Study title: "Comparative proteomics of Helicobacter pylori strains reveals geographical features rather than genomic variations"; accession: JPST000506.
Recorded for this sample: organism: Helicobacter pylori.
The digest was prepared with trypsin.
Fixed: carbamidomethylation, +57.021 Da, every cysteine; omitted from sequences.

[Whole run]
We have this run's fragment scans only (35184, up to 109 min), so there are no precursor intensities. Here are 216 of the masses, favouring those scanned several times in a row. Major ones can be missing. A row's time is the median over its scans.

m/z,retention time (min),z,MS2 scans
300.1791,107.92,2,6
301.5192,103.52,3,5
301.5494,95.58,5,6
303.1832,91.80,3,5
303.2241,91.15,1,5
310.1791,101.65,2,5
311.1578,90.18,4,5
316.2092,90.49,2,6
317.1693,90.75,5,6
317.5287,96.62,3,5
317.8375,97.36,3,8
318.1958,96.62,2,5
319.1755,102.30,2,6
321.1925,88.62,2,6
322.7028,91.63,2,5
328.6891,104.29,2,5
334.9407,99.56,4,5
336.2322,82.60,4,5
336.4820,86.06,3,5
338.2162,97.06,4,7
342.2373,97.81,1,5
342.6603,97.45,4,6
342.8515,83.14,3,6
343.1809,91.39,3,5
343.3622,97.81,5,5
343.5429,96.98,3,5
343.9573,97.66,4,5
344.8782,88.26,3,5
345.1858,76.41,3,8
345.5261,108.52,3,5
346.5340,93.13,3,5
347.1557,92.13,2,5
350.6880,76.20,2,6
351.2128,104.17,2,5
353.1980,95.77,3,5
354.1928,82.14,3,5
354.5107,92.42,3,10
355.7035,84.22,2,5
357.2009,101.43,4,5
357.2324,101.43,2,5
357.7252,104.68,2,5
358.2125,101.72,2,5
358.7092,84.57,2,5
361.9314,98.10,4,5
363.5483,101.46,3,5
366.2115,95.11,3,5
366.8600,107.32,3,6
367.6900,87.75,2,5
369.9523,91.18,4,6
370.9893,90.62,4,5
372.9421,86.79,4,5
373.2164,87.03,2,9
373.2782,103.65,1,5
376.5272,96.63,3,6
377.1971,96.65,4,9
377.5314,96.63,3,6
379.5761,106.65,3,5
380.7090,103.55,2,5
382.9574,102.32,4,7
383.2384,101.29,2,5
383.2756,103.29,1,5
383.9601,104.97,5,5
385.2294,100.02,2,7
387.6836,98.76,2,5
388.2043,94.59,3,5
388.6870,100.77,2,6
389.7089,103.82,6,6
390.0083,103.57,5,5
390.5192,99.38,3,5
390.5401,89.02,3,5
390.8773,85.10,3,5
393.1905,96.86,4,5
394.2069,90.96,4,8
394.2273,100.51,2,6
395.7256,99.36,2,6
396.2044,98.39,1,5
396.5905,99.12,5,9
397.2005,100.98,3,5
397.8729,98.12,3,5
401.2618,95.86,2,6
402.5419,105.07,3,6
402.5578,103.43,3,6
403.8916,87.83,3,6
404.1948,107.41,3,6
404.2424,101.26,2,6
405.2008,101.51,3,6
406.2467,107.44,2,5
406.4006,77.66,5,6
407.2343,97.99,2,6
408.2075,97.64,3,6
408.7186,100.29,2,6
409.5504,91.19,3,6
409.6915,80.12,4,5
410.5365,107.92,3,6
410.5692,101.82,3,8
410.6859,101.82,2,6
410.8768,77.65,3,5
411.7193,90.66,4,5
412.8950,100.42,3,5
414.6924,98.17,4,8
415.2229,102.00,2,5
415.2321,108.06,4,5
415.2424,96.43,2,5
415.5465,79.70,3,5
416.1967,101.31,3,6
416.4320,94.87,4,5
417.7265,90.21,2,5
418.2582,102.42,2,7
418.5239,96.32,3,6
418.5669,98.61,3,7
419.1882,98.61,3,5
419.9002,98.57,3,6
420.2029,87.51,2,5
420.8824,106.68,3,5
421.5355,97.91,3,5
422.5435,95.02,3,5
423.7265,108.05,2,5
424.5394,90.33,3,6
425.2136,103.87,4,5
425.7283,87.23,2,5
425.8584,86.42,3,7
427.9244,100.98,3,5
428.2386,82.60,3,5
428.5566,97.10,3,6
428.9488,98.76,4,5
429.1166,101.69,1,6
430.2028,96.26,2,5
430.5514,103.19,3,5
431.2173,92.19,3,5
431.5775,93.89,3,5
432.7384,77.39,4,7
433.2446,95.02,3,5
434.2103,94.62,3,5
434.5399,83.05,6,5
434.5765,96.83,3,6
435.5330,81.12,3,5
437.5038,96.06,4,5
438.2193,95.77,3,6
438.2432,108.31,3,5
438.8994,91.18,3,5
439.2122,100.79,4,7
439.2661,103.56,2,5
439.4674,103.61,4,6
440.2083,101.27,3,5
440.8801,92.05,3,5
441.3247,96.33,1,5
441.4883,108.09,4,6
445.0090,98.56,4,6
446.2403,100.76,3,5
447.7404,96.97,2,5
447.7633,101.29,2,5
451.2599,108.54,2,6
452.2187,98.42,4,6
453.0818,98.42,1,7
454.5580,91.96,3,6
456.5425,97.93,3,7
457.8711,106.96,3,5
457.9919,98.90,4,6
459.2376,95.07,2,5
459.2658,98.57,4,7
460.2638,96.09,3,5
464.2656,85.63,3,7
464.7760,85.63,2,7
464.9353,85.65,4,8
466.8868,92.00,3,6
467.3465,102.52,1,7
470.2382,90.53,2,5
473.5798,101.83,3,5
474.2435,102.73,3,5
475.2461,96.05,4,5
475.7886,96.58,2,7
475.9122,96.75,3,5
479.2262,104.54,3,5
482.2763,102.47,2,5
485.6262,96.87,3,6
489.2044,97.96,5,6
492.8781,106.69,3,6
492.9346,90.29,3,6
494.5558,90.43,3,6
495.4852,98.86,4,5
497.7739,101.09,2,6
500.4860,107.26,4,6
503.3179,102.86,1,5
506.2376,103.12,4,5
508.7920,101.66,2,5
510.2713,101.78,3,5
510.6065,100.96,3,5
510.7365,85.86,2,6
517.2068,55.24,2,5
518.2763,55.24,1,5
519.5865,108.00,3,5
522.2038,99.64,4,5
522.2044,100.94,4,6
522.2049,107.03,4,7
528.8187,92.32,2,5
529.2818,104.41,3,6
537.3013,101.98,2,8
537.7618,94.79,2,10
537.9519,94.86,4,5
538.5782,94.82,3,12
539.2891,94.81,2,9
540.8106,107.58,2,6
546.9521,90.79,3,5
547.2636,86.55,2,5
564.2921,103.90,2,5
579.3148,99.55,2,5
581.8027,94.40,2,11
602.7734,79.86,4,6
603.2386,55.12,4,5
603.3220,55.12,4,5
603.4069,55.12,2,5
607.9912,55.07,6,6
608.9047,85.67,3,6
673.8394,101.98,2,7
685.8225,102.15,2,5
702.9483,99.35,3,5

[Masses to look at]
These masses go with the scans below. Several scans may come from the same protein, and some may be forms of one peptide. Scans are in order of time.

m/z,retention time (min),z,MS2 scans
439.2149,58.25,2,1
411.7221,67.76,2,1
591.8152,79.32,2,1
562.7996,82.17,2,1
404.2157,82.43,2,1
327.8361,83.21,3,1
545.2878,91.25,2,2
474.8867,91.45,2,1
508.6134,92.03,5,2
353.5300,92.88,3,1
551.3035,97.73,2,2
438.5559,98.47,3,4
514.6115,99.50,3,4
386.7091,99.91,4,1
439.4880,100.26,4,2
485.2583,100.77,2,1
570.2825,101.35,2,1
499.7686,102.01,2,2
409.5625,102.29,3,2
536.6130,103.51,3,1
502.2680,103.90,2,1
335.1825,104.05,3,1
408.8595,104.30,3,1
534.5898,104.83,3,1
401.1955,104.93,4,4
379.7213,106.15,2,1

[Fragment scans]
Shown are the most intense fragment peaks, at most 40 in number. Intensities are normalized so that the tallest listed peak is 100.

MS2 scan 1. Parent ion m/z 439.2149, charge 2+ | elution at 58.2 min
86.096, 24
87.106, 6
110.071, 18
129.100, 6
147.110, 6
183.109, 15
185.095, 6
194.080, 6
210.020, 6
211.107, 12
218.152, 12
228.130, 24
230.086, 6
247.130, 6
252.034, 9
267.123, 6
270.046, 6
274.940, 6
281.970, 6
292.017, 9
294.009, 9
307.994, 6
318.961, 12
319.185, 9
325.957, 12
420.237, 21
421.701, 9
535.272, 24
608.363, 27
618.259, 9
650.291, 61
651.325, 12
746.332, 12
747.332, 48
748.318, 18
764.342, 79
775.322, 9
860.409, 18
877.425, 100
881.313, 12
Call: LNDDTTAK
Estimated confidence: very high, 99%
Annotated peaks:
86.096, 24 immonium L/I
87.106, 6 ?
110.071, 18 ?
129.100, 6 y1-H2O
147.110, 6 y1
183.109, 15 ?
185.095, 6 ?
194.080, 6 ?
210.020, 6 ?
211.107, 12 b2-NH3
218.152, 12 y2
228.130, 24 b2
230.086, 6 ?
247.130, 6 ?
252.034, 9 ?
267.123, 6 ?
270.046, 6 ?
274.940, 6 ?
281.970, 6 ?
292.017, 9 ?
294.009, 9 ?
307.994, 6 ?
318.961, 12 ?
319.185, 9 y3
325.957, 12 ?
420.237, 21 y4
421.701, 9 ?
535.272, 24 y5
608.363, 27 ?
618.259, 9 ?
650.291, 61 y6
651.325, 12 ?
746.332, 12 y7-H2O
747.332, 48 y7-NH3
748.318, 18 ?
764.342, 79 y7
775.322, 9 ?
860.409, 18 ?
877.425, 100 ?
881.313, 12 ?

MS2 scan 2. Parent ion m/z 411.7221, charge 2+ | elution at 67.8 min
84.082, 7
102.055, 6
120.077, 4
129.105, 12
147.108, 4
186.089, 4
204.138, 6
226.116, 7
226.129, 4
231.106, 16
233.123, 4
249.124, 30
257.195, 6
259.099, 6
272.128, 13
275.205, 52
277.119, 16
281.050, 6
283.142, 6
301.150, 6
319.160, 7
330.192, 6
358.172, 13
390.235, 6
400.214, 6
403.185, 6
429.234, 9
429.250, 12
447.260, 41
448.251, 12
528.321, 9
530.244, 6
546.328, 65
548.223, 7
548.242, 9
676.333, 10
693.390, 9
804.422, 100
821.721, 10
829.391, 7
Call: EFVGDKK
Estimated confidence: very high, 99%
Annotated peaks:
84.082, 7 immonium K-NH3
102.055, 6 a1
120.077, 4 ?
129.105, 12 y1-H2O
147.108, 4 y1
186.089, 4 ?
204.138, 6 ?
226.116, 7 ?
226.129, 4 ?
231.106, 16 ?
233.123, 4 ?
249.124, 30 a2
257.195, 6 y2-H2O
259.099, 6 ?
272.128, 13 internal VGD
275.205, 52 y2
277.119, 16 b2
281.050, 6 ?
283.142, 6 ?
301.150, 6 internal GDK
319.160, 7 ?
330.192, 6 ?
358.172, 13 b3-H2O
390.235, 6 y3
400.214, 6 internal VGDK
403.185, 6 ?
429.234, 9 ?
429.250, 12 y4-H2O
447.260, 41 y4
448.251, 12 ?
528.321, 9 y5-H2O
530.244, 6 ?
546.328, 65 y5
548.223, 7 ?
548.242, 9 b5
676.333, 10 b6
693.390, 9 y6
804.422, 100 ?
821.721, 10 ?
829.391, 7 ?

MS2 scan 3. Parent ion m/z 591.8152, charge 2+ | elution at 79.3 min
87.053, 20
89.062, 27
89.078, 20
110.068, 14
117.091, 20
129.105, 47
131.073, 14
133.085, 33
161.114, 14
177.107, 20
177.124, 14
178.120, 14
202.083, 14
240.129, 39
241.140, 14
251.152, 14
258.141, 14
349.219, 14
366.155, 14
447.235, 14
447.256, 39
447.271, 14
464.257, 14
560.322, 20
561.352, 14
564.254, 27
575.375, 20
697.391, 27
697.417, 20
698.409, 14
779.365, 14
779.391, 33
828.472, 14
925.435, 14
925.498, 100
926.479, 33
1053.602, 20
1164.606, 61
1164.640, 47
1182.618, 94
Call: EKPMHISNVK
Estimated confidence: very high, 99%
Annotated peaks:
87.053, 20 immonium N
89.062, 27 ?
89.078, 20 ?
110.068, 14 ?
117.091, 20 ?
129.105, 47 y1-H2O
131.073, 14 ?
133.085, 33 ?
161.114, 14 ?
177.107, 20 ?
177.124, 14 ?
178.120, 14 ?
202.083, 14 ?
240.129, 39 b2-H2O
241.140, 14 ?
251.152, 14 ?
258.141, 14 b2
349.219, 14 ?
366.155, 14 internal PMH
447.235, 14 ?
447.256, 39 y4
447.271, 14 ?
464.257, 14 ?
560.322, 20 y5
561.352, 14 ?
564.254, 27 ?
575.375, 20 ?
697.391, 27 y6
697.417, 20 ?
698.409, 14 ?
779.365, 14 ?
779.391, 33 ?
828.472, 14 y7
925.435, 14 ?
925.498, 100 y8
926.479, 33 ?
1053.602, 20 y9
1164.606, 61 ?
1164.640, 47 ?
1182.618, 94 p

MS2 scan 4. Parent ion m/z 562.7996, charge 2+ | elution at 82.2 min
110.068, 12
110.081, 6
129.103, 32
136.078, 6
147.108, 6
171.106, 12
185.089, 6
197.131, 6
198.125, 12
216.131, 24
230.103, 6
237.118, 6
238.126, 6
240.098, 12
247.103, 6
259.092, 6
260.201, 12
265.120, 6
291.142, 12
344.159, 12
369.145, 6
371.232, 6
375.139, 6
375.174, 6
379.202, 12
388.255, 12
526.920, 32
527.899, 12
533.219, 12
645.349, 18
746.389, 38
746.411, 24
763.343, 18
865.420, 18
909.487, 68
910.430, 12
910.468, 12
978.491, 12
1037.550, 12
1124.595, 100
Call: SKYTQEQIK
Estimated confidence: very high, 99%
Annotated peaks:
110.068, 12 ?
110.081, 6 ?
129.103, 32 y1-H2O
136.078, 6 immonium Y
147.108, 6 y1
171.106, 12 ?
185.089, 6 ?
197.131, 6 ?
198.125, 12 b2-H2O
216.131, 24 b2
230.103, 6 ?
237.118, 6 ?
238.126, 6 ?
240.098, 12 ?
247.103, 6 ?
259.092, 6 ?
260.201, 12 y2
265.120, 6 ?
291.142, 12 ?
344.159, 12 ?
369.145, 6 ?
371.232, 6 y3-NH3
375.139, 6 ?
375.174, 6 ?
379.202, 12 b3
388.255, 12 y3
526.920, 32 ?
527.899, 12 ?
533.219, 12 ?
645.349, 18 y5
746.389, 38 ?
746.411, 24 y6
763.343, 18 ?
865.420, 18 b7
909.487, 68 y7
910.430, 12 ?
910.468, 12 ?
978.491, 12 b8
1037.550, 12 y8
1124.595, 100 p

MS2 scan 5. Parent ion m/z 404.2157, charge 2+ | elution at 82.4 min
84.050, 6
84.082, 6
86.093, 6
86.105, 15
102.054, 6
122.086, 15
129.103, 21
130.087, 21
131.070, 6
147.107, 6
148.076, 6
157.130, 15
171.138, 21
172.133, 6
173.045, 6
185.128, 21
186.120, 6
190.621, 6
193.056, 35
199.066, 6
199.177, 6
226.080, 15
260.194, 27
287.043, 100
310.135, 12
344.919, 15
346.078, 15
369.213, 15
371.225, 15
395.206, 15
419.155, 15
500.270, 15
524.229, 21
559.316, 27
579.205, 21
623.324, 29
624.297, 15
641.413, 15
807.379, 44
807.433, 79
Call: ALVETM(ox)K
Estimated confidence: high, 90%
Annotated peaks:
84.050, 6 ?
84.082, 6 immonium K-NH3
86.093, 6 ?
86.105, 15 ?
102.054, 6 immonium E
122.086, 15 ?
129.103, 21 y1-H2O
130.087, 21 y1-NH3
131.070, 6 ?
147.107, 6 y1
148.076, 6 ?
157.130, 15 a2
171.138, 21 ?
172.133, 6 ?
173.045, 6 ?
185.128, 21 b2
186.120, 6 ?
190.621, 6 ?
193.056, 35 ?
199.066, 6 ?
199.177, 6 ?
226.080, 15 ?
260.194, 27 ?
287.043, 100 ?
310.135, 12 ?
344.919, 15 ?
346.078, 15 ?
369.213, 15 ?
371.225, 15 ?
395.206, 15 y3
419.155, 15 ?
500.270, 15 ?
524.229, 21 y4
559.316, 27 ?
579.205, 21 ?
623.324, 29 y5
624.297, 15 ?
641.413, 15 ?
807.379, 44 ?
807.433, 79 p

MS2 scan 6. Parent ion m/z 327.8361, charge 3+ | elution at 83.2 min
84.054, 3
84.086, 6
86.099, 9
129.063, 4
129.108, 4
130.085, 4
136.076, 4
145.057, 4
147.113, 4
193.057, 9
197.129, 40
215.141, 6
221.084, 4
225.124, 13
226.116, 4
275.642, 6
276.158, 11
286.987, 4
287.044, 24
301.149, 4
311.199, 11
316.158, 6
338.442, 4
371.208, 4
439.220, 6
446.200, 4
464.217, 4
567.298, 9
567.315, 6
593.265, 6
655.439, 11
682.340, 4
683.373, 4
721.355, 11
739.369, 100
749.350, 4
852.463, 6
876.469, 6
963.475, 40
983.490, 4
Call: EIGDKYEK
Estimated confidence: very high, 99%
Annotated peaks:
84.054, 3 ?
84.086, 6 ?
86.099, 9 ?
129.063, 4 ?
129.108, 4 ?
130.085, 4 y1-NH3
136.076, 4 immonium Y
145.057, 4 ?
147.113, 4 y1
193.057, 9 ?
197.129, 40 ?
215.141, 6 a2
221.084, 4 ?
225.124, 13 b2-H2O
226.116, 4 ?
275.642, 6 y4-NH3^2
276.158, 11 y2
286.987, 4 ?
287.044, 24 ?
301.149, 4 internal GDK
311.199, 11 ?
316.158, 6 ?
338.442, 4 ?
371.208, 4 ?
439.220, 6 y3
446.200, 4 ?
464.217, 4 internal GDKY
567.298, 9 ?
567.315, 6 y4
593.265, 6 ?
655.439, 11 ?
682.340, 4 y5
683.373, 4 ?
721.355, 11 y6-H2O
739.369, 100 y6
749.350, 4 ?
852.463, 6 y7
876.469, 6 ?
963.475, 40 ?
983.490, 4 ?

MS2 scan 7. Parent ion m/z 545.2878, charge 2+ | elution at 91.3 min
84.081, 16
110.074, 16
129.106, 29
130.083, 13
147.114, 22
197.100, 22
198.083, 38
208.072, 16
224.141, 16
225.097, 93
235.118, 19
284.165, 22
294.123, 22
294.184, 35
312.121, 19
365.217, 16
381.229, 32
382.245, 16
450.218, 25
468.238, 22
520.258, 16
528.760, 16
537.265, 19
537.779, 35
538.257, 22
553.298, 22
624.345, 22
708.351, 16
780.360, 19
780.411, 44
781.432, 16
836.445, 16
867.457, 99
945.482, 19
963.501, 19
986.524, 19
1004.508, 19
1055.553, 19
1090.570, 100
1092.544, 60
Call: SHSGVASVAFK
Estimated confidence: very high, 99%
Annotated peaks:
84.081, 16 immonium K-NH3
110.074, 16 immonium H
129.106, 29 ?
130.083, 13 y1-NH3
147.114, 22 y1
197.100, 22 a2
198.083, 38 ?
208.072, 16 ?
224.141, 16 ?
225.097, 93 b2
235.118, 19 ?
284.165, 22 ?
294.123, 22 b3-H2O
294.184, 35 y2
312.121, 19 b3
365.217, 16 y3
381.229, 32 ?
382.245, 16 ?
450.218, 25 b5-H2O
468.238, 22 b5
520.258, 16 ?
528.760, 16 ?
537.265, 19 ?
537.779, 35 ?
538.257, 22 ?
553.298, 22 ?
624.345, 22 ?
708.351, 16 ?
780.360, 19 ?
780.411, 44 ?
781.432, 16 ?
836.445, 16 ?
867.457, 99 ?
945.482, 19 ?
963.501, 19 ?
986.524, 19 ?
1004.508, 19 ?
1055.553, 19 ?
1090.570, 100 ?
1092.544, 60 ?

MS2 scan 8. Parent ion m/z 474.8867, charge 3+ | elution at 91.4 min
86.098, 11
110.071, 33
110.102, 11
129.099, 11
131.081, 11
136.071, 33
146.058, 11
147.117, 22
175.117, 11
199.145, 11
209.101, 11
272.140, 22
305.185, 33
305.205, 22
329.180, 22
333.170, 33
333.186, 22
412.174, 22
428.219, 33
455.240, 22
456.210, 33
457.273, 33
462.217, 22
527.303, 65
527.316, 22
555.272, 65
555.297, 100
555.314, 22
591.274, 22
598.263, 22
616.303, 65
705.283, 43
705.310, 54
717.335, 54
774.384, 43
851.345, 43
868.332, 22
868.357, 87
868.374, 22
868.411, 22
Call: RDSPVYNEEGEK
Estimated confidence: very high, 99%
Annotated peaks:
86.098, 11 ?
110.071, 33 ?
110.102, 11 ?
129.099, 11 ?
131.081, 11 ?
136.071, 33 ?
146.058, 11 ?
147.117, 22 y1
175.117, 11 ?
199.145, 11 ?
209.101, 11 ?
272.140, 22 b2
305.185, 33 ?
305.205, 22 ?
329.180, 22 ?
333.170, 33 y3
333.186, 22 ?
412.174, 22 ?
428.219, 33 ?
455.240, 22 ?
456.210, 33 b4
457.273, 33 ?
462.217, 22 y4
527.303, 65 a5
527.316, 22 ?
555.272, 65 ?
555.297, 100 b5
555.314, 22 ?
591.274, 22 y5
598.263, 22 ?
616.303, 65 ?
705.283, 43 ?
705.310, 54 y6
717.335, 54 ?
774.384, 43 ?
851.345, 43 y7-NH3
868.332, 22 ?
868.357, 87 ?
868.374, 22 y7
868.411, 22 ?

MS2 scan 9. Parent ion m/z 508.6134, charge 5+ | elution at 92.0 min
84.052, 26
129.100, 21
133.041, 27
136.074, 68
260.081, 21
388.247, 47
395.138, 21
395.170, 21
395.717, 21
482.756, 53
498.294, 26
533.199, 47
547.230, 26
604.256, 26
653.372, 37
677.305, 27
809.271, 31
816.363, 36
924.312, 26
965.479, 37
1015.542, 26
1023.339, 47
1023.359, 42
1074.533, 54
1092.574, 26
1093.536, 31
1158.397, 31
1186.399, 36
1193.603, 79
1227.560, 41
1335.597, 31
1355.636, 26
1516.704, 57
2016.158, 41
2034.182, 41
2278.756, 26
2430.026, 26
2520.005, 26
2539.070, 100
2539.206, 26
Call: SGDCKEDCAYCTQSSHHQGAIK
Estimated confidence: high, 90%
Annotated peaks:
84.052, 26 ?
129.100, 21 y1-H2O
133.041, 27 immonium C(cam)
136.074, 68 immonium Y
260.081, 21 b3
388.247, 47 y4
395.138, 21 internal CAY
395.170, 21 ?
395.717, 21 y7^2
482.756, 53 y9^2
498.294, 26 ?
533.199, 47 internal DCKE
547.230, 26 ?
604.256, 26 ?
653.372, 37 y6
677.305, 27 y12^2
809.271, 31 ?
816.363, 36 ?
924.312, 26 ?
965.479, 37 ?
1015.542, 26 ?
1023.339, 47 ?
1023.359, 42 b9
1074.533, 54 y10-H2O
1092.574, 26 y10
1093.536, 31 ?
1158.397, 31 ?
1186.399, 36 b10
1193.603, 79 y11
1227.560, 41 ?
1335.597, 31 y12-H2O
1355.636, 26 ?
1516.704, 57 y13
2016.158, 41 ?
2034.182, 41 ?
2278.756, 26 ?
2430.026, 26 ?
2520.005, 26 ?
2539.070, 100 ?
2539.206, 26 ?

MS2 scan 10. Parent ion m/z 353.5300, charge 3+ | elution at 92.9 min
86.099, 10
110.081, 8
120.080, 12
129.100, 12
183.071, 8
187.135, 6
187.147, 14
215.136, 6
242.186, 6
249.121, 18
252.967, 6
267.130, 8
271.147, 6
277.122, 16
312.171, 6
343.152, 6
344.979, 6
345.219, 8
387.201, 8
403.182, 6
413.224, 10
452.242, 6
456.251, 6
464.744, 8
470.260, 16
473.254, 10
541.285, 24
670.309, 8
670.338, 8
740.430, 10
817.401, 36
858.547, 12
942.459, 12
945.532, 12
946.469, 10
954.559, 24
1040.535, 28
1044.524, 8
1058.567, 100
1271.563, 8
Call: LKFEAGTHR
Estimated confidence: very high, 99%
Annotated peaks:
86.099, 10 immonium L/I
110.081, 8 ?
120.080, 12 immonium F
129.100, 12 ?
183.071, 8 ?
187.135, 6 ?
187.147, 14 ?
215.136, 6 ?
242.186, 6 b2
249.121, 18 ?
252.967, 6 ?
267.130, 8 ?
271.147, 6 y5^2
277.122, 16 ?
312.171, 6 y2
343.152, 6 ?
344.979, 6 ?
345.219, 8 ?
387.201, 8 ?
403.182, 6 ?
413.224, 10 y3
452.242, 6 y4-H2O
456.251, 6 ?
464.744, 8 y8-NH3^2
470.260, 16 y4
473.254, 10 y8^2
541.285, 24 y5
670.309, 8 ?
670.338, 8 y6
740.430, 10 ?
817.401, 36 y7
858.547, 12 ?
942.459, 12 ?
945.532, 12 ?
946.469, 10 ?
954.559, 24 ?
1040.535, 28 ?
1044.524, 8 ?
1058.567, 100 p
1271.563, 8 ?

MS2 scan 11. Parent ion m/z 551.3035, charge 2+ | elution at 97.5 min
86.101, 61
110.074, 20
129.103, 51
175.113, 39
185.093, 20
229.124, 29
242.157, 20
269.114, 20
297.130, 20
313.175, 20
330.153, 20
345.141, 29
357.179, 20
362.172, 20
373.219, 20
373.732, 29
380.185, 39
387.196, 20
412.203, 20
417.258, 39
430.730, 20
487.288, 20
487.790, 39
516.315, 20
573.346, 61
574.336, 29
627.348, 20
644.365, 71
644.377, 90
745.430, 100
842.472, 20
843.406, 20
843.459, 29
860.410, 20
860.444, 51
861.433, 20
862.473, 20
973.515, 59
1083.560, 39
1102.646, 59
Call: GALDTAGVNKR
Estimated confidence: very high, 99%
Annotated peaks:
86.101, 61 ?
110.074, 20 ?
129.103, 51 ?
175.113, 39 y1
185.093, 20 ?
229.124, 29 ?
242.157, 20 b3
269.114, 20 ?
297.130, 20 ?
313.175, 20 ?
330.153, 20 ?
345.141, 29 internal DTAG
357.179, 20 b4
362.172, 20 ?
373.219, 20 y7^2
373.732, 29 ?
380.185, 39 ?
387.196, 20 ?
412.203, 20 ?
417.258, 39 y3
430.730, 20 y8^2
487.288, 20 y9^2
487.790, 39 ?
516.315, 20 y4
573.346, 61 y5
574.336, 29 ?
627.348, 20 y6-NH3
644.365, 71 ?
644.377, 90 y6
745.430, 100 y7
842.472, 20 y8-H2O
843.406, 20 y8-NH3
843.459, 29 ?
860.410, 20 ?
860.444, 51 y8
861.433, 20 y8 M+1
862.473, 20 ?
973.515, 59 y9
1083.560, 39 ?
1102.646, 59 ?

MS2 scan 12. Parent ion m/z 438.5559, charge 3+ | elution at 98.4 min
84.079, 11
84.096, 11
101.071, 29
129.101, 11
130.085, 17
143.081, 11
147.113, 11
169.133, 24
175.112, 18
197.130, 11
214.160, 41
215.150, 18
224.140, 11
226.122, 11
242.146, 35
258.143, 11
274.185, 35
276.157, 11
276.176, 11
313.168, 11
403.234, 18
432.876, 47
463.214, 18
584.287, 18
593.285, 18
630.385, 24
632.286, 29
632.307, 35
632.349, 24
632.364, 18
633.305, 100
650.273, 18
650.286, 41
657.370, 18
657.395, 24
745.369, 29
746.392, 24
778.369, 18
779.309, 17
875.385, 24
Call: KEECHLQLEK
Estimated confidence: very high, 99%
Annotated peaks:
84.079, 11 immonium K-NH3
84.096, 11 ?
101.071, 29 immonium Q
129.101, 11 y1-H2O
130.085, 17 y1-NH3
143.081, 11 ?
147.113, 11 y1
169.133, 24 ?
175.112, 18 ?
197.130, 11 ?
214.160, 41 ?
215.150, 18 ?
224.140, 11 ?
226.122, 11 ?
242.146, 35 ?
258.143, 11 b2
274.185, 35 ?
276.157, 11 y2
276.176, 11 ?
313.168, 11 ?
403.234, 18 ?
432.876, 47 p-NH3^3
463.214, 18 b7^2
584.287, 18 b9^2
593.285, 18 y9^2
630.385, 24 y5
632.286, 29 ?
632.307, 35 ?
632.349, 24 ?
632.364, 18 ?
633.305, 100 ?
650.273, 18 ?
650.286, 41 ?
657.370, 18 ?
657.395, 24 ?
745.369, 29 ?
746.392, 24 ?
778.369, 18 ?
779.309, 17 ?
875.385, 24 ?

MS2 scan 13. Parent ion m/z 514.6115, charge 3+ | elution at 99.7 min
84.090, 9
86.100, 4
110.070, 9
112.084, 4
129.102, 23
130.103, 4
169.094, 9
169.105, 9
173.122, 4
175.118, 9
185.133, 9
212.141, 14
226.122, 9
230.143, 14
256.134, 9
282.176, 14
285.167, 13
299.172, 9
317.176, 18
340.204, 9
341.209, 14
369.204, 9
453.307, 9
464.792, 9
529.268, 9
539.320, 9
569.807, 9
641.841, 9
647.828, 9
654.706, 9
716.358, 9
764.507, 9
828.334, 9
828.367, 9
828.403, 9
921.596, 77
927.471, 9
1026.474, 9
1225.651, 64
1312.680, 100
Call: TKSPALVECPQRR
Estimated confidence: high, 90%
Annotated peaks:
84.090, 9 ?
86.100, 4 ?
110.070, 9 ?
112.084, 4 immonium R-NH3
129.102, 23 ?
130.103, 4 ?
169.094, 9 internal PA
169.105, 9 ?
173.122, 4 ?
175.118, 9 y1
185.133, 9 ?
212.141, 14 b2-H2O
226.122, 9 internal PQ
230.143, 14 b2
256.134, 9 ?
282.176, 14 internal PAL
285.167, 13 internal QR
299.172, 9 b3-H2O
317.176, 18 b3
340.204, 9 b7-H2O^2
341.209, 14 ?
369.204, 9 ?
453.307, 9 ?
464.792, 9 ?
529.268, 9 y8^2
539.320, 9 y4-NH3
569.807, 9 ?
641.841, 9 ?
647.828, 9 y11-H2O^2
654.706, 9 ?
716.358, 9 y5
764.507, 9 ?
828.334, 9 ?
828.367, 9 y6-NH3
828.403, 9 ?
921.596, 77 ?
927.471, 9 y7-NH3
1026.474, 9 ?
1225.651, 64 y10
1312.680, 100 y11

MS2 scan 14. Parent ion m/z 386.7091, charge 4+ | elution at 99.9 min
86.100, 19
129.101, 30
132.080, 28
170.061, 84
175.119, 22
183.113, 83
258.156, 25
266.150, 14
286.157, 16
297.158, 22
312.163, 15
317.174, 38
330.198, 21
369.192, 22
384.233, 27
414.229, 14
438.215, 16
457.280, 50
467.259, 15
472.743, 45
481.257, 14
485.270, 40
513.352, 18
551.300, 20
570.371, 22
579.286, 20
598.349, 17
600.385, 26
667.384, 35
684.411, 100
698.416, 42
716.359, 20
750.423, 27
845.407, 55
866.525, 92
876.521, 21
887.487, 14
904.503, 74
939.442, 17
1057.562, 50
Call: TKSPALVECPQRR at M+2
Estimated confidence: high, 90%
Annotated peaks:
86.100, 19 ?
129.101, 30 ?
132.080, 28 ?
170.061, 84 ?
175.119, 22 y1
183.113, 83 ?
258.156, 25 ?
266.150, 14 ?
286.157, 16 ?
297.158, 22 ?
312.163, 15 ?
317.174, 38 b3
330.198, 21 ?
369.192, 22 ?
384.233, 27 ?
414.229, 14 b4
438.215, 16 y11^3
457.280, 50 a5
467.259, 15 b5-H2O
472.743, 45 y7^2
481.257, 14 ?
485.270, 40 b5
513.352, 18 ?
551.300, 20 ?
570.371, 22 ?
579.286, 20 ?
598.349, 17 b6
600.385, 26 ?
667.384, 35 ?
684.411, 100 ?
698.416, 42 ?
716.359, 20 y5
750.423, 27 ?
845.407, 55 y6
866.525, 92 ?
876.521, 21 ?
887.487, 14 ?
904.503, 74 ?
939.442, 17 ?
1057.562, 50 y8

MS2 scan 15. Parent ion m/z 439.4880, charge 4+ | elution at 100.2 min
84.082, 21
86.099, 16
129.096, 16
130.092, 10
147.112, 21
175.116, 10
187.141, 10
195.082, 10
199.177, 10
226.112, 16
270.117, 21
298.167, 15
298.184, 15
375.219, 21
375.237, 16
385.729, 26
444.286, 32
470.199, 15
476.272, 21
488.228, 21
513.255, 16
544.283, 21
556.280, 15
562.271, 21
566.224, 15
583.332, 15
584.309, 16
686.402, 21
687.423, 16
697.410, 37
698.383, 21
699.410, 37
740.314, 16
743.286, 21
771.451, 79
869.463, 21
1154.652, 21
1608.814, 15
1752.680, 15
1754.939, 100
Call: NKNEDDKPKPLTLDK
Estimated confidence: low, 45%
Other contenders: NKNEDDKPKPLTIDK, low, 45%
The sequence fits with Ile and with Leu.
Annotated peaks (best match):
84.082, 21 immonium K-NH3
86.099, 16 ?
129.096, 16 ?
130.092, 10 ?
147.112, 21 y1
175.116, 10 ?
187.141, 10 ?
195.082, 10 ?
199.177, 10 ?
226.112, 16 b2-NH3
270.117, 21 ?
298.167, 15 ?
298.184, 15 ?
375.219, 21 y3
375.237, 16 ?
385.729, 26 ?
444.286, 32 ?
470.199, 15 ?
476.272, 21 y4
488.228, 21 ?
513.255, 16 ?
544.283, 21 ?
556.280, 15 ?
562.271, 21 ?
566.224, 15 ?
583.332, 15 ?
584.309, 16 ?
686.402, 21 y6
687.423, 16 ?
697.410, 37 ?
698.383, 21 ?
699.410, 37 ?
740.314, 16 ?
743.286, 21 ?
771.451, 79 ?
869.463, 21 ?
1154.652, 21 y10
1608.814, 15 b14
1752.680, 15 ?
1754.939, 100 ?

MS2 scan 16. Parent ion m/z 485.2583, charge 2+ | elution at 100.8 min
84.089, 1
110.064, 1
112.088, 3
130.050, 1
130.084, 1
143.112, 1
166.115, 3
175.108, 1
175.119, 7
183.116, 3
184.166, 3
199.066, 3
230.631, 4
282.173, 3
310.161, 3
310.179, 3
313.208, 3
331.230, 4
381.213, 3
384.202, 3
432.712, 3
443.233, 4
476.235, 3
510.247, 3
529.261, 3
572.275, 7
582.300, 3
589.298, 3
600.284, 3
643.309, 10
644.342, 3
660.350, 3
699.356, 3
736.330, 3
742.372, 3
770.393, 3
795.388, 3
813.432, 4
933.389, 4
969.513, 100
Call: (pyro)-QVVAEERR
Estimated confidence: very high, 99%
Annotated peaks:
84.089, 1 ?
110.064, 1 ?
112.088, 3 immonium R-NH3
130.050, 1 ?
130.084, 1 ?
143.112, 1 ?
166.115, 3 ?
175.108, 1 ?
175.119, 7 y1
183.116, 3 a2
184.166, 3 ?
199.066, 3 ?
230.631, 4 ?
282.173, 3 a3
310.161, 3 ?
310.179, 3 b3
313.208, 3 y2-H2O
331.230, 4 y2
381.213, 3 b4
384.202, 3 ?
432.712, 3 ?
443.233, 4 y3-NH3
476.235, 3 p-H2O^2
510.247, 3 b5
529.261, 3 ?
572.275, 7 y4-NH3
582.300, 3 ?
589.298, 3 y4
600.284, 3 ?
643.309, 10 y5-NH3
644.342, 3 ?
660.350, 3 y5
699.356, 3 ?
736.330, 3 ?
742.372, 3 y6-NH3
770.393, 3 ?
795.388, 3 b7
813.432, 4 ?
933.389, 4 ?
969.513, 100 p

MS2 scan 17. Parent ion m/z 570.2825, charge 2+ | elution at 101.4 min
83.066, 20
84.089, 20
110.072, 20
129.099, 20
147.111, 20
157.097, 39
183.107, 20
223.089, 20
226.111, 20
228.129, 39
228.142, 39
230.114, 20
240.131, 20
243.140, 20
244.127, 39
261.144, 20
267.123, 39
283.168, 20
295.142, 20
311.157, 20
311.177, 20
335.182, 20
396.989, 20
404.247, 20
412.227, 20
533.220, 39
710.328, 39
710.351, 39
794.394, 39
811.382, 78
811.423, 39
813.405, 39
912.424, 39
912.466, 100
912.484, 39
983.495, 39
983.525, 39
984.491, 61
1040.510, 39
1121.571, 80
Call: VGATTTNSFNK
Estimated confidence: high, 90%
Annotated peaks:
83.066, 20 ?
84.089, 20 ?
110.072, 20 ?
129.099, 20 a2
147.111, 20 y1
157.097, 39 b2
183.107, 20 ?
223.089, 20 ?
226.111, 20 ?
228.129, 39 b3
228.142, 39 ?
230.114, 20 internal GAT
240.131, 20 ?
243.140, 20 y2-H2O
244.127, 39 y2-NH3
261.144, 20 y2
267.123, 39 ?
283.168, 20 ?
295.142, 20 ?
311.157, 20 ?
311.177, 20 b4-H2O
335.182, 20 ?
396.989, 20 ?
404.247, 20 ?
412.227, 20 b5-H2O
533.220, 39 ?
710.328, 39 ?
710.351, 39 y6
794.394, 39 y7-NH3
811.382, 78 y7
811.423, 39 ?
813.405, 39 ?
912.424, 39 y8
912.466, 100 ?
912.484, 39 ?
983.495, 39 y9
983.525, 39 ?
984.491, 61 ?
1040.510, 39 y10
1121.571, 80 ?

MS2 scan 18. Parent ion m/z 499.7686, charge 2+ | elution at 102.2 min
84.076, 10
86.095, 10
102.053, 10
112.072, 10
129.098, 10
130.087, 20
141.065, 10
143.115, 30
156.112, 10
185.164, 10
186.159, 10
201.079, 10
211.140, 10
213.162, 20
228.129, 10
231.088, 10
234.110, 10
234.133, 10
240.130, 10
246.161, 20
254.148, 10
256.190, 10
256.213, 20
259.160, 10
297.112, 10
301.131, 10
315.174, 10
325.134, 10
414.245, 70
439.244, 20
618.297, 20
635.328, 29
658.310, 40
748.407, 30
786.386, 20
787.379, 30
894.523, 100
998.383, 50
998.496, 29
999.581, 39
Call: VLQEDPAAR
Estimated confidence: very high, 99%
Annotated peaks:
84.076, 10 ?
86.095, 10 immonium L/I
102.053, 10 immonium E
112.072, 10 ?
129.098, 10 ?
130.087, 20 ?
141.065, 10 ?
143.115, 30 ?
156.112, 10 ?
185.164, 10 a2
186.159, 10 ?
201.079, 10 ?
211.140, 10 ?
213.162, 20 b2
228.129, 10 ?
231.088, 10 ?
234.110, 10 ?
234.133, 10 ?
240.130, 10 ?
246.161, 20 y2
254.148, 10 ?
256.190, 10 ?
256.213, 20 ?
259.160, 10 ?
297.112, 10 ?
301.131, 10 ?
315.174, 10 ?
325.134, 10 ?
414.245, 70 y4
439.244, 20 ?
618.297, 20 ?
635.328, 29 ?
658.310, 40 y6
748.407, 30 ?
786.386, 20 y7
787.379, 30 ?
894.523, 100 ?
998.383, 50 ?
998.496, 29 ?
999.581, 39 ?

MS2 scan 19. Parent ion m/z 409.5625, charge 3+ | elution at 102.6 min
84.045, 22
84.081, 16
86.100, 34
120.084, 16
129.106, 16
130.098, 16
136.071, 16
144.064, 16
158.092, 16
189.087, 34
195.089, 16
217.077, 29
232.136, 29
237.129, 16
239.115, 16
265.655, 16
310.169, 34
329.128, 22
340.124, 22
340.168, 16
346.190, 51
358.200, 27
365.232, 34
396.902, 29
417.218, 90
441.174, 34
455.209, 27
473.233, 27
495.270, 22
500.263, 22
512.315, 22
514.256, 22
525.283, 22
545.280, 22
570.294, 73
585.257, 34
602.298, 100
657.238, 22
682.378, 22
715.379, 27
Call: KVHFLGQANGR
Estimated confidence: very high, 99%
Annotated peaks:
84.045, 22 immonium Q-NH3
84.081, 16 immonium K-NH3
86.100, 34 ?
120.084, 16 ?
129.106, 16 ?
130.098, 16 ?
136.071, 16 ?
144.064, 16 ?
158.092, 16 y1-NH3
189.087, 34 ?
195.089, 16 ?
217.077, 29 ?
232.136, 29 y2
237.129, 16 ?
239.115, 16 ?
265.655, 16 ?
310.169, 34 ?
329.128, 22 ?
340.124, 22 ?
340.168, 16 ?
346.190, 51 y3
358.200, 27 y7^2
365.232, 34 b3
396.902, 29 ?
417.218, 90 y4
441.174, 34 ?
455.209, 27 ?
473.233, 27 ?
495.270, 22 b4-NH3
500.263, 22 y9^2
512.315, 22 b4
514.256, 22 ?
525.283, 22 ?
545.280, 22 y5
570.294, 73 ?
585.257, 34 y6-NH3
602.298, 100 y6
657.238, 22 ?
682.378, 22 b6
715.379, 27 y7

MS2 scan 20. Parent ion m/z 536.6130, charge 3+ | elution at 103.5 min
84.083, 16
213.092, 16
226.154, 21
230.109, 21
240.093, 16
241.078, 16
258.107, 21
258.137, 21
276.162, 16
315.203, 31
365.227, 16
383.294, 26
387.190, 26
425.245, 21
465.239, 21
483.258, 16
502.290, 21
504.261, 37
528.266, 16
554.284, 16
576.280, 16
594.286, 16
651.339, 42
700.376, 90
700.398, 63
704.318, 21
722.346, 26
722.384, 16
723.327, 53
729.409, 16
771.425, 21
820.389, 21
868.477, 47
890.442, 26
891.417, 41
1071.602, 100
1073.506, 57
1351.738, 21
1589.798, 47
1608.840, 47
Call: QEPKQEPAPVVEEK
Estimated confidence: very high, 99%
Annotated peaks:
84.083, 16 immonium K-NH3
213.092, 16 ?
226.154, 21 internal PK
230.109, 21 a2
240.093, 16 b2-H2O
241.078, 16 b2-NH3
258.107, 21 b2
258.137, 21 y2-H2O
276.162, 16 y2
315.203, 31 ?
365.227, 16 ?
383.294, 26 ?
387.190, 26 y3-H2O
425.245, 21 internal PVVE
465.239, 21 b4-H2O
483.258, 16 b4
502.290, 21 ?
504.261, 37 y4
528.266, 16 ?
554.284, 16 y10-H2O^2
576.280, 16 ?
594.286, 16 b5-NH3
651.339, 42 internal PKQEPA
700.376, 90 ?
700.398, 63 y6
704.318, 21 ?
722.346, 26 b6-H2O
722.384, 16 ?
723.327, 53 b6-NH3
729.409, 16 ?
771.425, 21 y7
820.389, 21 b7-NH3
868.477, 47 y8
890.442, 26 b8-H2O
891.417, 41 b8-NH3
1071.602, 100 ?
1073.506, 57 ?
1351.738, 21 ?
1589.798, 47 ?
1608.840, 47 ?

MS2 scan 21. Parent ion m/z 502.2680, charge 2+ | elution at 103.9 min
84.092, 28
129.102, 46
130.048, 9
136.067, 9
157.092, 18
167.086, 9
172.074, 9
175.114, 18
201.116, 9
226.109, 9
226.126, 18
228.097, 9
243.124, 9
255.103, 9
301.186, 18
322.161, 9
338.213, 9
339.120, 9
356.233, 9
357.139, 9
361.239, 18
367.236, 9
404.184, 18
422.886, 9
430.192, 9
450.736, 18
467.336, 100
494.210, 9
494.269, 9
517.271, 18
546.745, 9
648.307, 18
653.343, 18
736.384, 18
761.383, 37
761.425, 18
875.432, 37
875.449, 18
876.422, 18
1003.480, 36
Call: KNIMLNDR
Estimated confidence: very high, 99%
Annotated peaks:
84.092, 28 ?
129.102, 46 ?
130.048, 9 ?
136.067, 9 ?
157.092, 18 ?
167.086, 9 ?
172.074, 9 ?
175.114, 18 y1
201.116, 9 ?
226.109, 9 ?
226.126, 18 b2-NH3
228.097, 9 ?
243.124, 9 ?
255.103, 9 ?
301.186, 18 ?
322.161, 9 ?
338.213, 9 b3-H2O
339.120, 9 ?
356.233, 9 b3
357.139, 9 ?
361.239, 18 ?
367.236, 9 ?
404.184, 18 y3
422.886, 9 ?
430.192, 9 ?
450.736, 18 ?
467.336, 100 ?
494.210, 9 ?
494.269, 9 ?
517.271, 18 y4
546.745, 9 ?
648.307, 18 y5
653.343, 18 ?
736.384, 18 ?
761.383, 37 y6
761.425, 18 ?
875.432, 37 y7
875.449, 18 ?
876.422, 18 y7 M+1
1003.480, 36 ?

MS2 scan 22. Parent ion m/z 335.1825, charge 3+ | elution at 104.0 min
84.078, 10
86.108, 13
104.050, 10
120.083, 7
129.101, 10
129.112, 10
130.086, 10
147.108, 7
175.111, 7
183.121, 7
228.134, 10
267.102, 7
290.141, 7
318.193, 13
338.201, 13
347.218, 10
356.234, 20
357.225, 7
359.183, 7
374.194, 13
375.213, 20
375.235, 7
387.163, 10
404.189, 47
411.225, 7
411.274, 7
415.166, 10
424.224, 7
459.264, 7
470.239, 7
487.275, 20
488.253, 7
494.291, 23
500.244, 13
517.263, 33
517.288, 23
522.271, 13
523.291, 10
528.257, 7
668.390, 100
Same neutral mass as scan 21, at another charge and at about the same time. Recurring here: that scan's b3, y3 and y4.
Call: KNIMLNDR
Estimated confidence: very high, 99%
Annotated peaks:
84.078, 10 ?
86.108, 13 ?
104.050, 10 immonium M
120.083, 7 ?
129.101, 10 ?
129.112, 10 immonium R
130.086, 10 ?
147.108, 7 ?
175.111, 7 ?
183.121, 7 ?
228.134, 10 ?
267.102, 7 ?
290.141, 7 y2
318.193, 13 ?
338.201, 13 ?
347.218, 10 ?
356.234, 20 b3
357.225, 7 ?
359.183, 7 ?
374.194, 13 ?
375.213, 20 ?
375.235, 7 ?
387.163, 10 y3-NH3
404.189, 47 y3
411.225, 7 ?
411.274, 7 ?
415.166, 10 ?
424.224, 7 ?
459.264, 7 ?
470.239, 7 b4-NH3
487.275, 20 b4
488.253, 7 ?
494.291, 23 ?
500.244, 13 y4-NH3
517.263, 33 y4
517.288, 23 ?
522.271, 13 ?
523.291, 10 ?
528.257, 7 ?
668.390, 100 ?

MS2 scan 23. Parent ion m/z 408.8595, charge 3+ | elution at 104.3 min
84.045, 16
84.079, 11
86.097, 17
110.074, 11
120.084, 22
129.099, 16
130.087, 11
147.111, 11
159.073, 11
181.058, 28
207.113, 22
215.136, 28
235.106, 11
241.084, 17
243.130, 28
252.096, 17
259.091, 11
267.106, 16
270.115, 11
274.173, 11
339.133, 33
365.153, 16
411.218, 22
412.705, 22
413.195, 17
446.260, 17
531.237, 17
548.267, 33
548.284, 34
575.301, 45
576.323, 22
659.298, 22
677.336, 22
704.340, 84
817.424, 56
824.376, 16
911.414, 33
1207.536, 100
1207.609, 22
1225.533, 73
Call: QNASFEHTYK
Estimated confidence: very high, 99%
Annotated peaks:
84.045, 16 immonium E-H2O
84.079, 11 immonium K-NH3
86.097, 17 ?
110.074, 11 ?
120.084, 22 ?
129.099, 16 y1-H2O
130.087, 11 y1-NH3
147.111, 11 y1
159.073, 11 ?
181.058, 28 ?
207.113, 22 ?
215.136, 28 ?
235.106, 11 ?
241.084, 17 ?
243.130, 28 ?
252.096, 17 ?
259.091, 11 ?
267.106, 16 ?
270.115, 11 ?
274.173, 11 ?
339.133, 33 ?
365.153, 16 ?
411.218, 22 y3
412.705, 22 y6^2
413.195, 17 ?
446.260, 17 ?
531.237, 17 b5-NH3
548.267, 33 b5
548.284, 34 y4
575.301, 45 ?
576.323, 22 ?
659.298, 22 b6-H2O
677.336, 22 y5
704.340, 84 ?
817.424, 56 ?
824.376, 16 y6
911.414, 33 y7
1207.536, 100 ?
1207.609, 22 ?
1225.533, 73 ?

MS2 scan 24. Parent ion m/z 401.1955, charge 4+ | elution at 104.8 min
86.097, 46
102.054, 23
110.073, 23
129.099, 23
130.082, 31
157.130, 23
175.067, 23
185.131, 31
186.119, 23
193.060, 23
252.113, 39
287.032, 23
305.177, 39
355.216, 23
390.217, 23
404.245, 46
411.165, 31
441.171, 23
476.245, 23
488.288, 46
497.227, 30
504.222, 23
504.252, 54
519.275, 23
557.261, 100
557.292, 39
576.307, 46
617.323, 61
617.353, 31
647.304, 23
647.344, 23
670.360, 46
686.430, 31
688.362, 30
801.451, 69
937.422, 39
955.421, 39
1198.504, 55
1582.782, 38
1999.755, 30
Call: HNMDKETVAGDVSAK
Estimated confidence: high, 90%
Annotated peaks:
86.097, 46 ?
102.054, 23 immonium E
110.073, 23 immonium H
129.099, 23 y1-H2O
130.082, 31 y1-NH3
157.130, 23 ?
175.067, 23 ?
185.131, 31 ?
186.119, 23 ?
193.060, 23 ?
252.113, 39 b2
287.032, 23 ?
305.177, 39 y3
355.216, 23 ?
390.217, 23 ?
404.245, 46 y4
411.165, 31 ?
441.171, 23 ?
476.245, 23 ?
488.288, 46 ?
497.227, 30 ?
504.222, 23 ?
504.252, 54 ?
519.275, 23 y5
557.261, 100 ?
557.292, 39 ?
576.307, 46 y6
617.323, 61 ?
617.353, 31 ?
647.304, 23 ?
647.344, 23 y7
670.360, 46 ?
686.430, 31 ?
688.362, 30 ?
801.451, 69 ?
937.422, 39 b8-H2O
955.421, 39 b8
1198.504, 55 b11
1582.782, 38 ?
1999.755, 30 ?

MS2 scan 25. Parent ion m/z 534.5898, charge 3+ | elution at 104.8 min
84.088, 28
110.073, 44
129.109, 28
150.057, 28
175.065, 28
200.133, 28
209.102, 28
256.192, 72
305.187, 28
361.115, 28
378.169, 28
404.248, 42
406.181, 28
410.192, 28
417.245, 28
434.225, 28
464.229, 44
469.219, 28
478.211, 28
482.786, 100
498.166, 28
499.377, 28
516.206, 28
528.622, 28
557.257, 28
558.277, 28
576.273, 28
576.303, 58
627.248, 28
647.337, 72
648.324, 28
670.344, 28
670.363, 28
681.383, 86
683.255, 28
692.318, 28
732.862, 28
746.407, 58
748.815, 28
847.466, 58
The same neutral mass as scan 24, in a different charge state and at about the same time. Recurring here: that scan's y4, y6 and y7.
Call: HNMDKETVAGDVSAK
Estimated confidence: very high, 99%
Annotated peaks:
84.088, 28 ?
110.073, 44 immonium H
129.109, 28 ?
150.057, 28 ?
175.065, 28 ?
200.133, 28 ?
209.102, 28 ?
256.192, 72 ?
305.187, 28 y3
361.115, 28 internal NMD
378.169, 28 b6^2
404.248, 42 y4
406.181, 28 ?
410.192, 28 ?
417.245, 28 ?
434.225, 28 ?
464.229, 44 ?
469.219, 28 b8-H2O^2
478.211, 28 b8^2
482.786, 100 ?
498.166, 28 b4
499.377, 28 ?
516.206, 28 ?
528.622, 28 ?
557.257, 28 ?
558.277, 28 y6-H2O
576.273, 28 ?
576.303, 58 y6
627.248, 28 ?
647.337, 72 y7
648.324, 28 ?
670.344, 28 ?
670.363, 28 ?
681.383, 86 ?
683.255, 28 ?
692.318, 28 ?
732.862, 28 y14^2
746.407, 58 y8
748.815, 28 ?
847.466, 58 y9

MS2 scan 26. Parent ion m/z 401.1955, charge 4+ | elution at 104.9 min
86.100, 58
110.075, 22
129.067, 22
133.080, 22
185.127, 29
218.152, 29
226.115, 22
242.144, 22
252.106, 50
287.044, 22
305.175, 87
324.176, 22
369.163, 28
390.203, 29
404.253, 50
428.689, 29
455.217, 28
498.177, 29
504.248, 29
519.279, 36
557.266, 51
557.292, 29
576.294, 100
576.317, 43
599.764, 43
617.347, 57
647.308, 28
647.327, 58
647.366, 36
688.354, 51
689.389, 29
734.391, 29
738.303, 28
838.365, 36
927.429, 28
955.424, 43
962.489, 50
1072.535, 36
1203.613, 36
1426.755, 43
Same precursor as scan 24 and at about the same time. Shared peaks include that scan's b2, b8, y3, y4, y5 and y6.
Call: HNMDKETVAGDVSAK
Estimated confidence: very high, 99%
Annotated peaks:
86.100, 58 ?
110.075, 22 a1
129.067, 22 internal AG
133.080, 22 ?
185.127, 29 ?
218.152, 29 y2
226.115, 22 ?
242.144, 22 ?
252.106, 50 b2
287.044, 22 ?
305.175, 87 y3
324.176, 22 y7^2
369.163, 28 b6-H2O^2
390.203, 29 ?
404.253, 50 y4
428.689, 29 b7^2
455.217, 28 ?
498.177, 29 b4
504.248, 29 ?
519.279, 36 y5
557.266, 51 ?
557.292, 29 ?
576.294, 100 y6
576.317, 43 ?
599.764, 43 b11^2
617.347, 57 ?
647.308, 28 ?
647.327, 58 y7
647.366, 36 ?
688.354, 51 ?
689.389, 29 ?
734.391, 29 ?
738.303, 28 b6-NH3
838.365, 36 b7-H2O
927.429, 28 a8
955.424, 43 b8
962.489, 50 ?
1072.535, 36 ?
1203.613, 36 ?
1426.755, 43 ?

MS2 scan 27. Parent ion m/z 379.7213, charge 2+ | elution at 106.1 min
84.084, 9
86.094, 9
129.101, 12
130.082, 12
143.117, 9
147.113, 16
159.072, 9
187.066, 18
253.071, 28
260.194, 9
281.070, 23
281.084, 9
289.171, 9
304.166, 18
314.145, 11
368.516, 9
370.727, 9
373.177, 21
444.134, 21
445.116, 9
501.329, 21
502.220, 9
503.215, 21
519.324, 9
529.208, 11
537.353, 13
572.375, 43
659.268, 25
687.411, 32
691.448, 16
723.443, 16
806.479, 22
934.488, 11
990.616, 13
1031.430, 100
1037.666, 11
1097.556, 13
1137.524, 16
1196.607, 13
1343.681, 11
Call: ADAQILK
Estimated confidence: high, 95%
Annotated peaks:
84.084, 9 ?
86.094, 9 immonium L/I
129.101, 12 y1-H2O
130.082, 12 y1-NH3
143.117, 9 ?
147.113, 16 y1
159.072, 9 a2
187.066, 18 b2
253.071, 28 ?
260.194, 9 y2
281.070, 23 ?
281.084, 9 ?
289.171, 9 ?
304.166, 18 ?
314.145, 11 ?
368.516, 9 ?
370.727, 9 p-H2O^2
373.177, 21 ?
444.134, 21 ?
445.116, 9 ?
501.329, 21 y4
502.220, 9 ?
503.215, 21 ?
519.324, 9 ?
529.208, 11 ?
537.353, 13 ?
572.375, 43 y5
659.268, 25 ?
687.411, 32 y6
691.448, 16 ?
723.443, 16 ?
806.479, 22 ?
934.488, 11 ?
990.616, 13 ?
1031.430, 100 ?
1037.666, 11 ?
1097.556, 13 ?
1137.524, 16 ?
1196.607, 13 ?
1343.681, 11 ?

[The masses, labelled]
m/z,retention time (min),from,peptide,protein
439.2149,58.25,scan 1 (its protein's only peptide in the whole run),LNDDTTAK,yajC (rests on one peptide)
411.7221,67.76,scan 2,EFVGDKK,2-oxoglutarate synthase subunit alpha (A0ABD7CBN9)
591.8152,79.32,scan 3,EKPMHISNVK,rplX
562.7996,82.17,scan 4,SKYTQEQIK,Acetone carboxylase subunit gamma (A0A496JHP5)
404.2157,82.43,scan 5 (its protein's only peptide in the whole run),ALVETM(ox)K,lepA (rests on one peptide)
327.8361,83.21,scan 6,EIGDKYEK,2-oxoglutarate synthase subunit alpha (A0ABD7CBN9)
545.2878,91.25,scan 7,SHSGVASVAFK,a variant or close relative of lysC
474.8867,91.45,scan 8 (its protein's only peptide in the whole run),RDSPVYNEEGEK,Sodium:proton antiporter (A0ABD7CCR9) (rests on one peptide)
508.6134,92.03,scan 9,SGDCKEDCAYCTQSSHHQGAIK,bioB
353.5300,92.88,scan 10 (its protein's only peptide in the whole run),LKFEAGTHR,prfA (rests on one peptide)
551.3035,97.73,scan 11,GALDTAGVNKR,rpsL
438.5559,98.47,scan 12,KEECHLQLEK,ABC transporter ATP-binding protein (A0A2A6T1R5)
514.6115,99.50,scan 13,TKSPALVECPQRR,rpsL
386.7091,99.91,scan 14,TKSPALVECPQRR at M+2,rpsL
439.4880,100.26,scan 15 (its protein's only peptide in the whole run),NKNEDDKPKPLTLDK (I or L uncertain),Outer membrane beta-barrel protein (A0AAE7TRQ2) (rests on one peptide)
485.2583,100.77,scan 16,(pyro)-QVVAEERR,pqqE
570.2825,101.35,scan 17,VGATTTNSFNK,ligA
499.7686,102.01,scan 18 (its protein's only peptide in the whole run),VLQEDPAAR,cysE (rests on one peptide)
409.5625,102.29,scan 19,KVHFLGQANGR,2-oxoglutarate synthase subunit alpha (A0ABD7CBN9)
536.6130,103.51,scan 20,QEPKQEPAPVVEEK,OmpA family protein (A0A7K1P178)
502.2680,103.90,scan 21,KNIMLNDR,a variant or close relative of ligA
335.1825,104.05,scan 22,KNIMLNDR,a variant or close relative of ligA
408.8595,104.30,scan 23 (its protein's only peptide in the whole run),QNASFEHTYK,feoB (rests on one peptide)
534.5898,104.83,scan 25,HNMDKETVAGDVSAK,OmpA family protein (A0A7K1P178)
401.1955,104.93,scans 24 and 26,HNMDKETVAGDVSAK,OmpA family protein (A0A7K1P178)
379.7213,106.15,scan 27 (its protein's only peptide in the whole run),ADAQILK,bamA (rests on one peptide)

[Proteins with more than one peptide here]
- Scans 2, 6 and 19: 3 peptides of 2-oxoglutarate synthase subunit alpha (HGK51_02895, A0ABD7CBN9). These scans cover residues 196-202, 322-329 and 351-361 of its 375 residues.
- Scans 11, 13 and 14: 2 peptides of Small ribosomal subunit protein uS12 (rpsL, P0A0X4). These scans cover residues 19-31 and 100-110 of its 135 residues.
- Scans 17, 21 and 22: 2 peptides of DNA ligase (ligA, O25336) or of its close relatives.
- Scans 20, 24, 25 and 26: 2 peptides of OmpA family protein (F7218_06335, A0A7K1P178). These scans cover residues 21-35 and 51-64 of its 179 residues.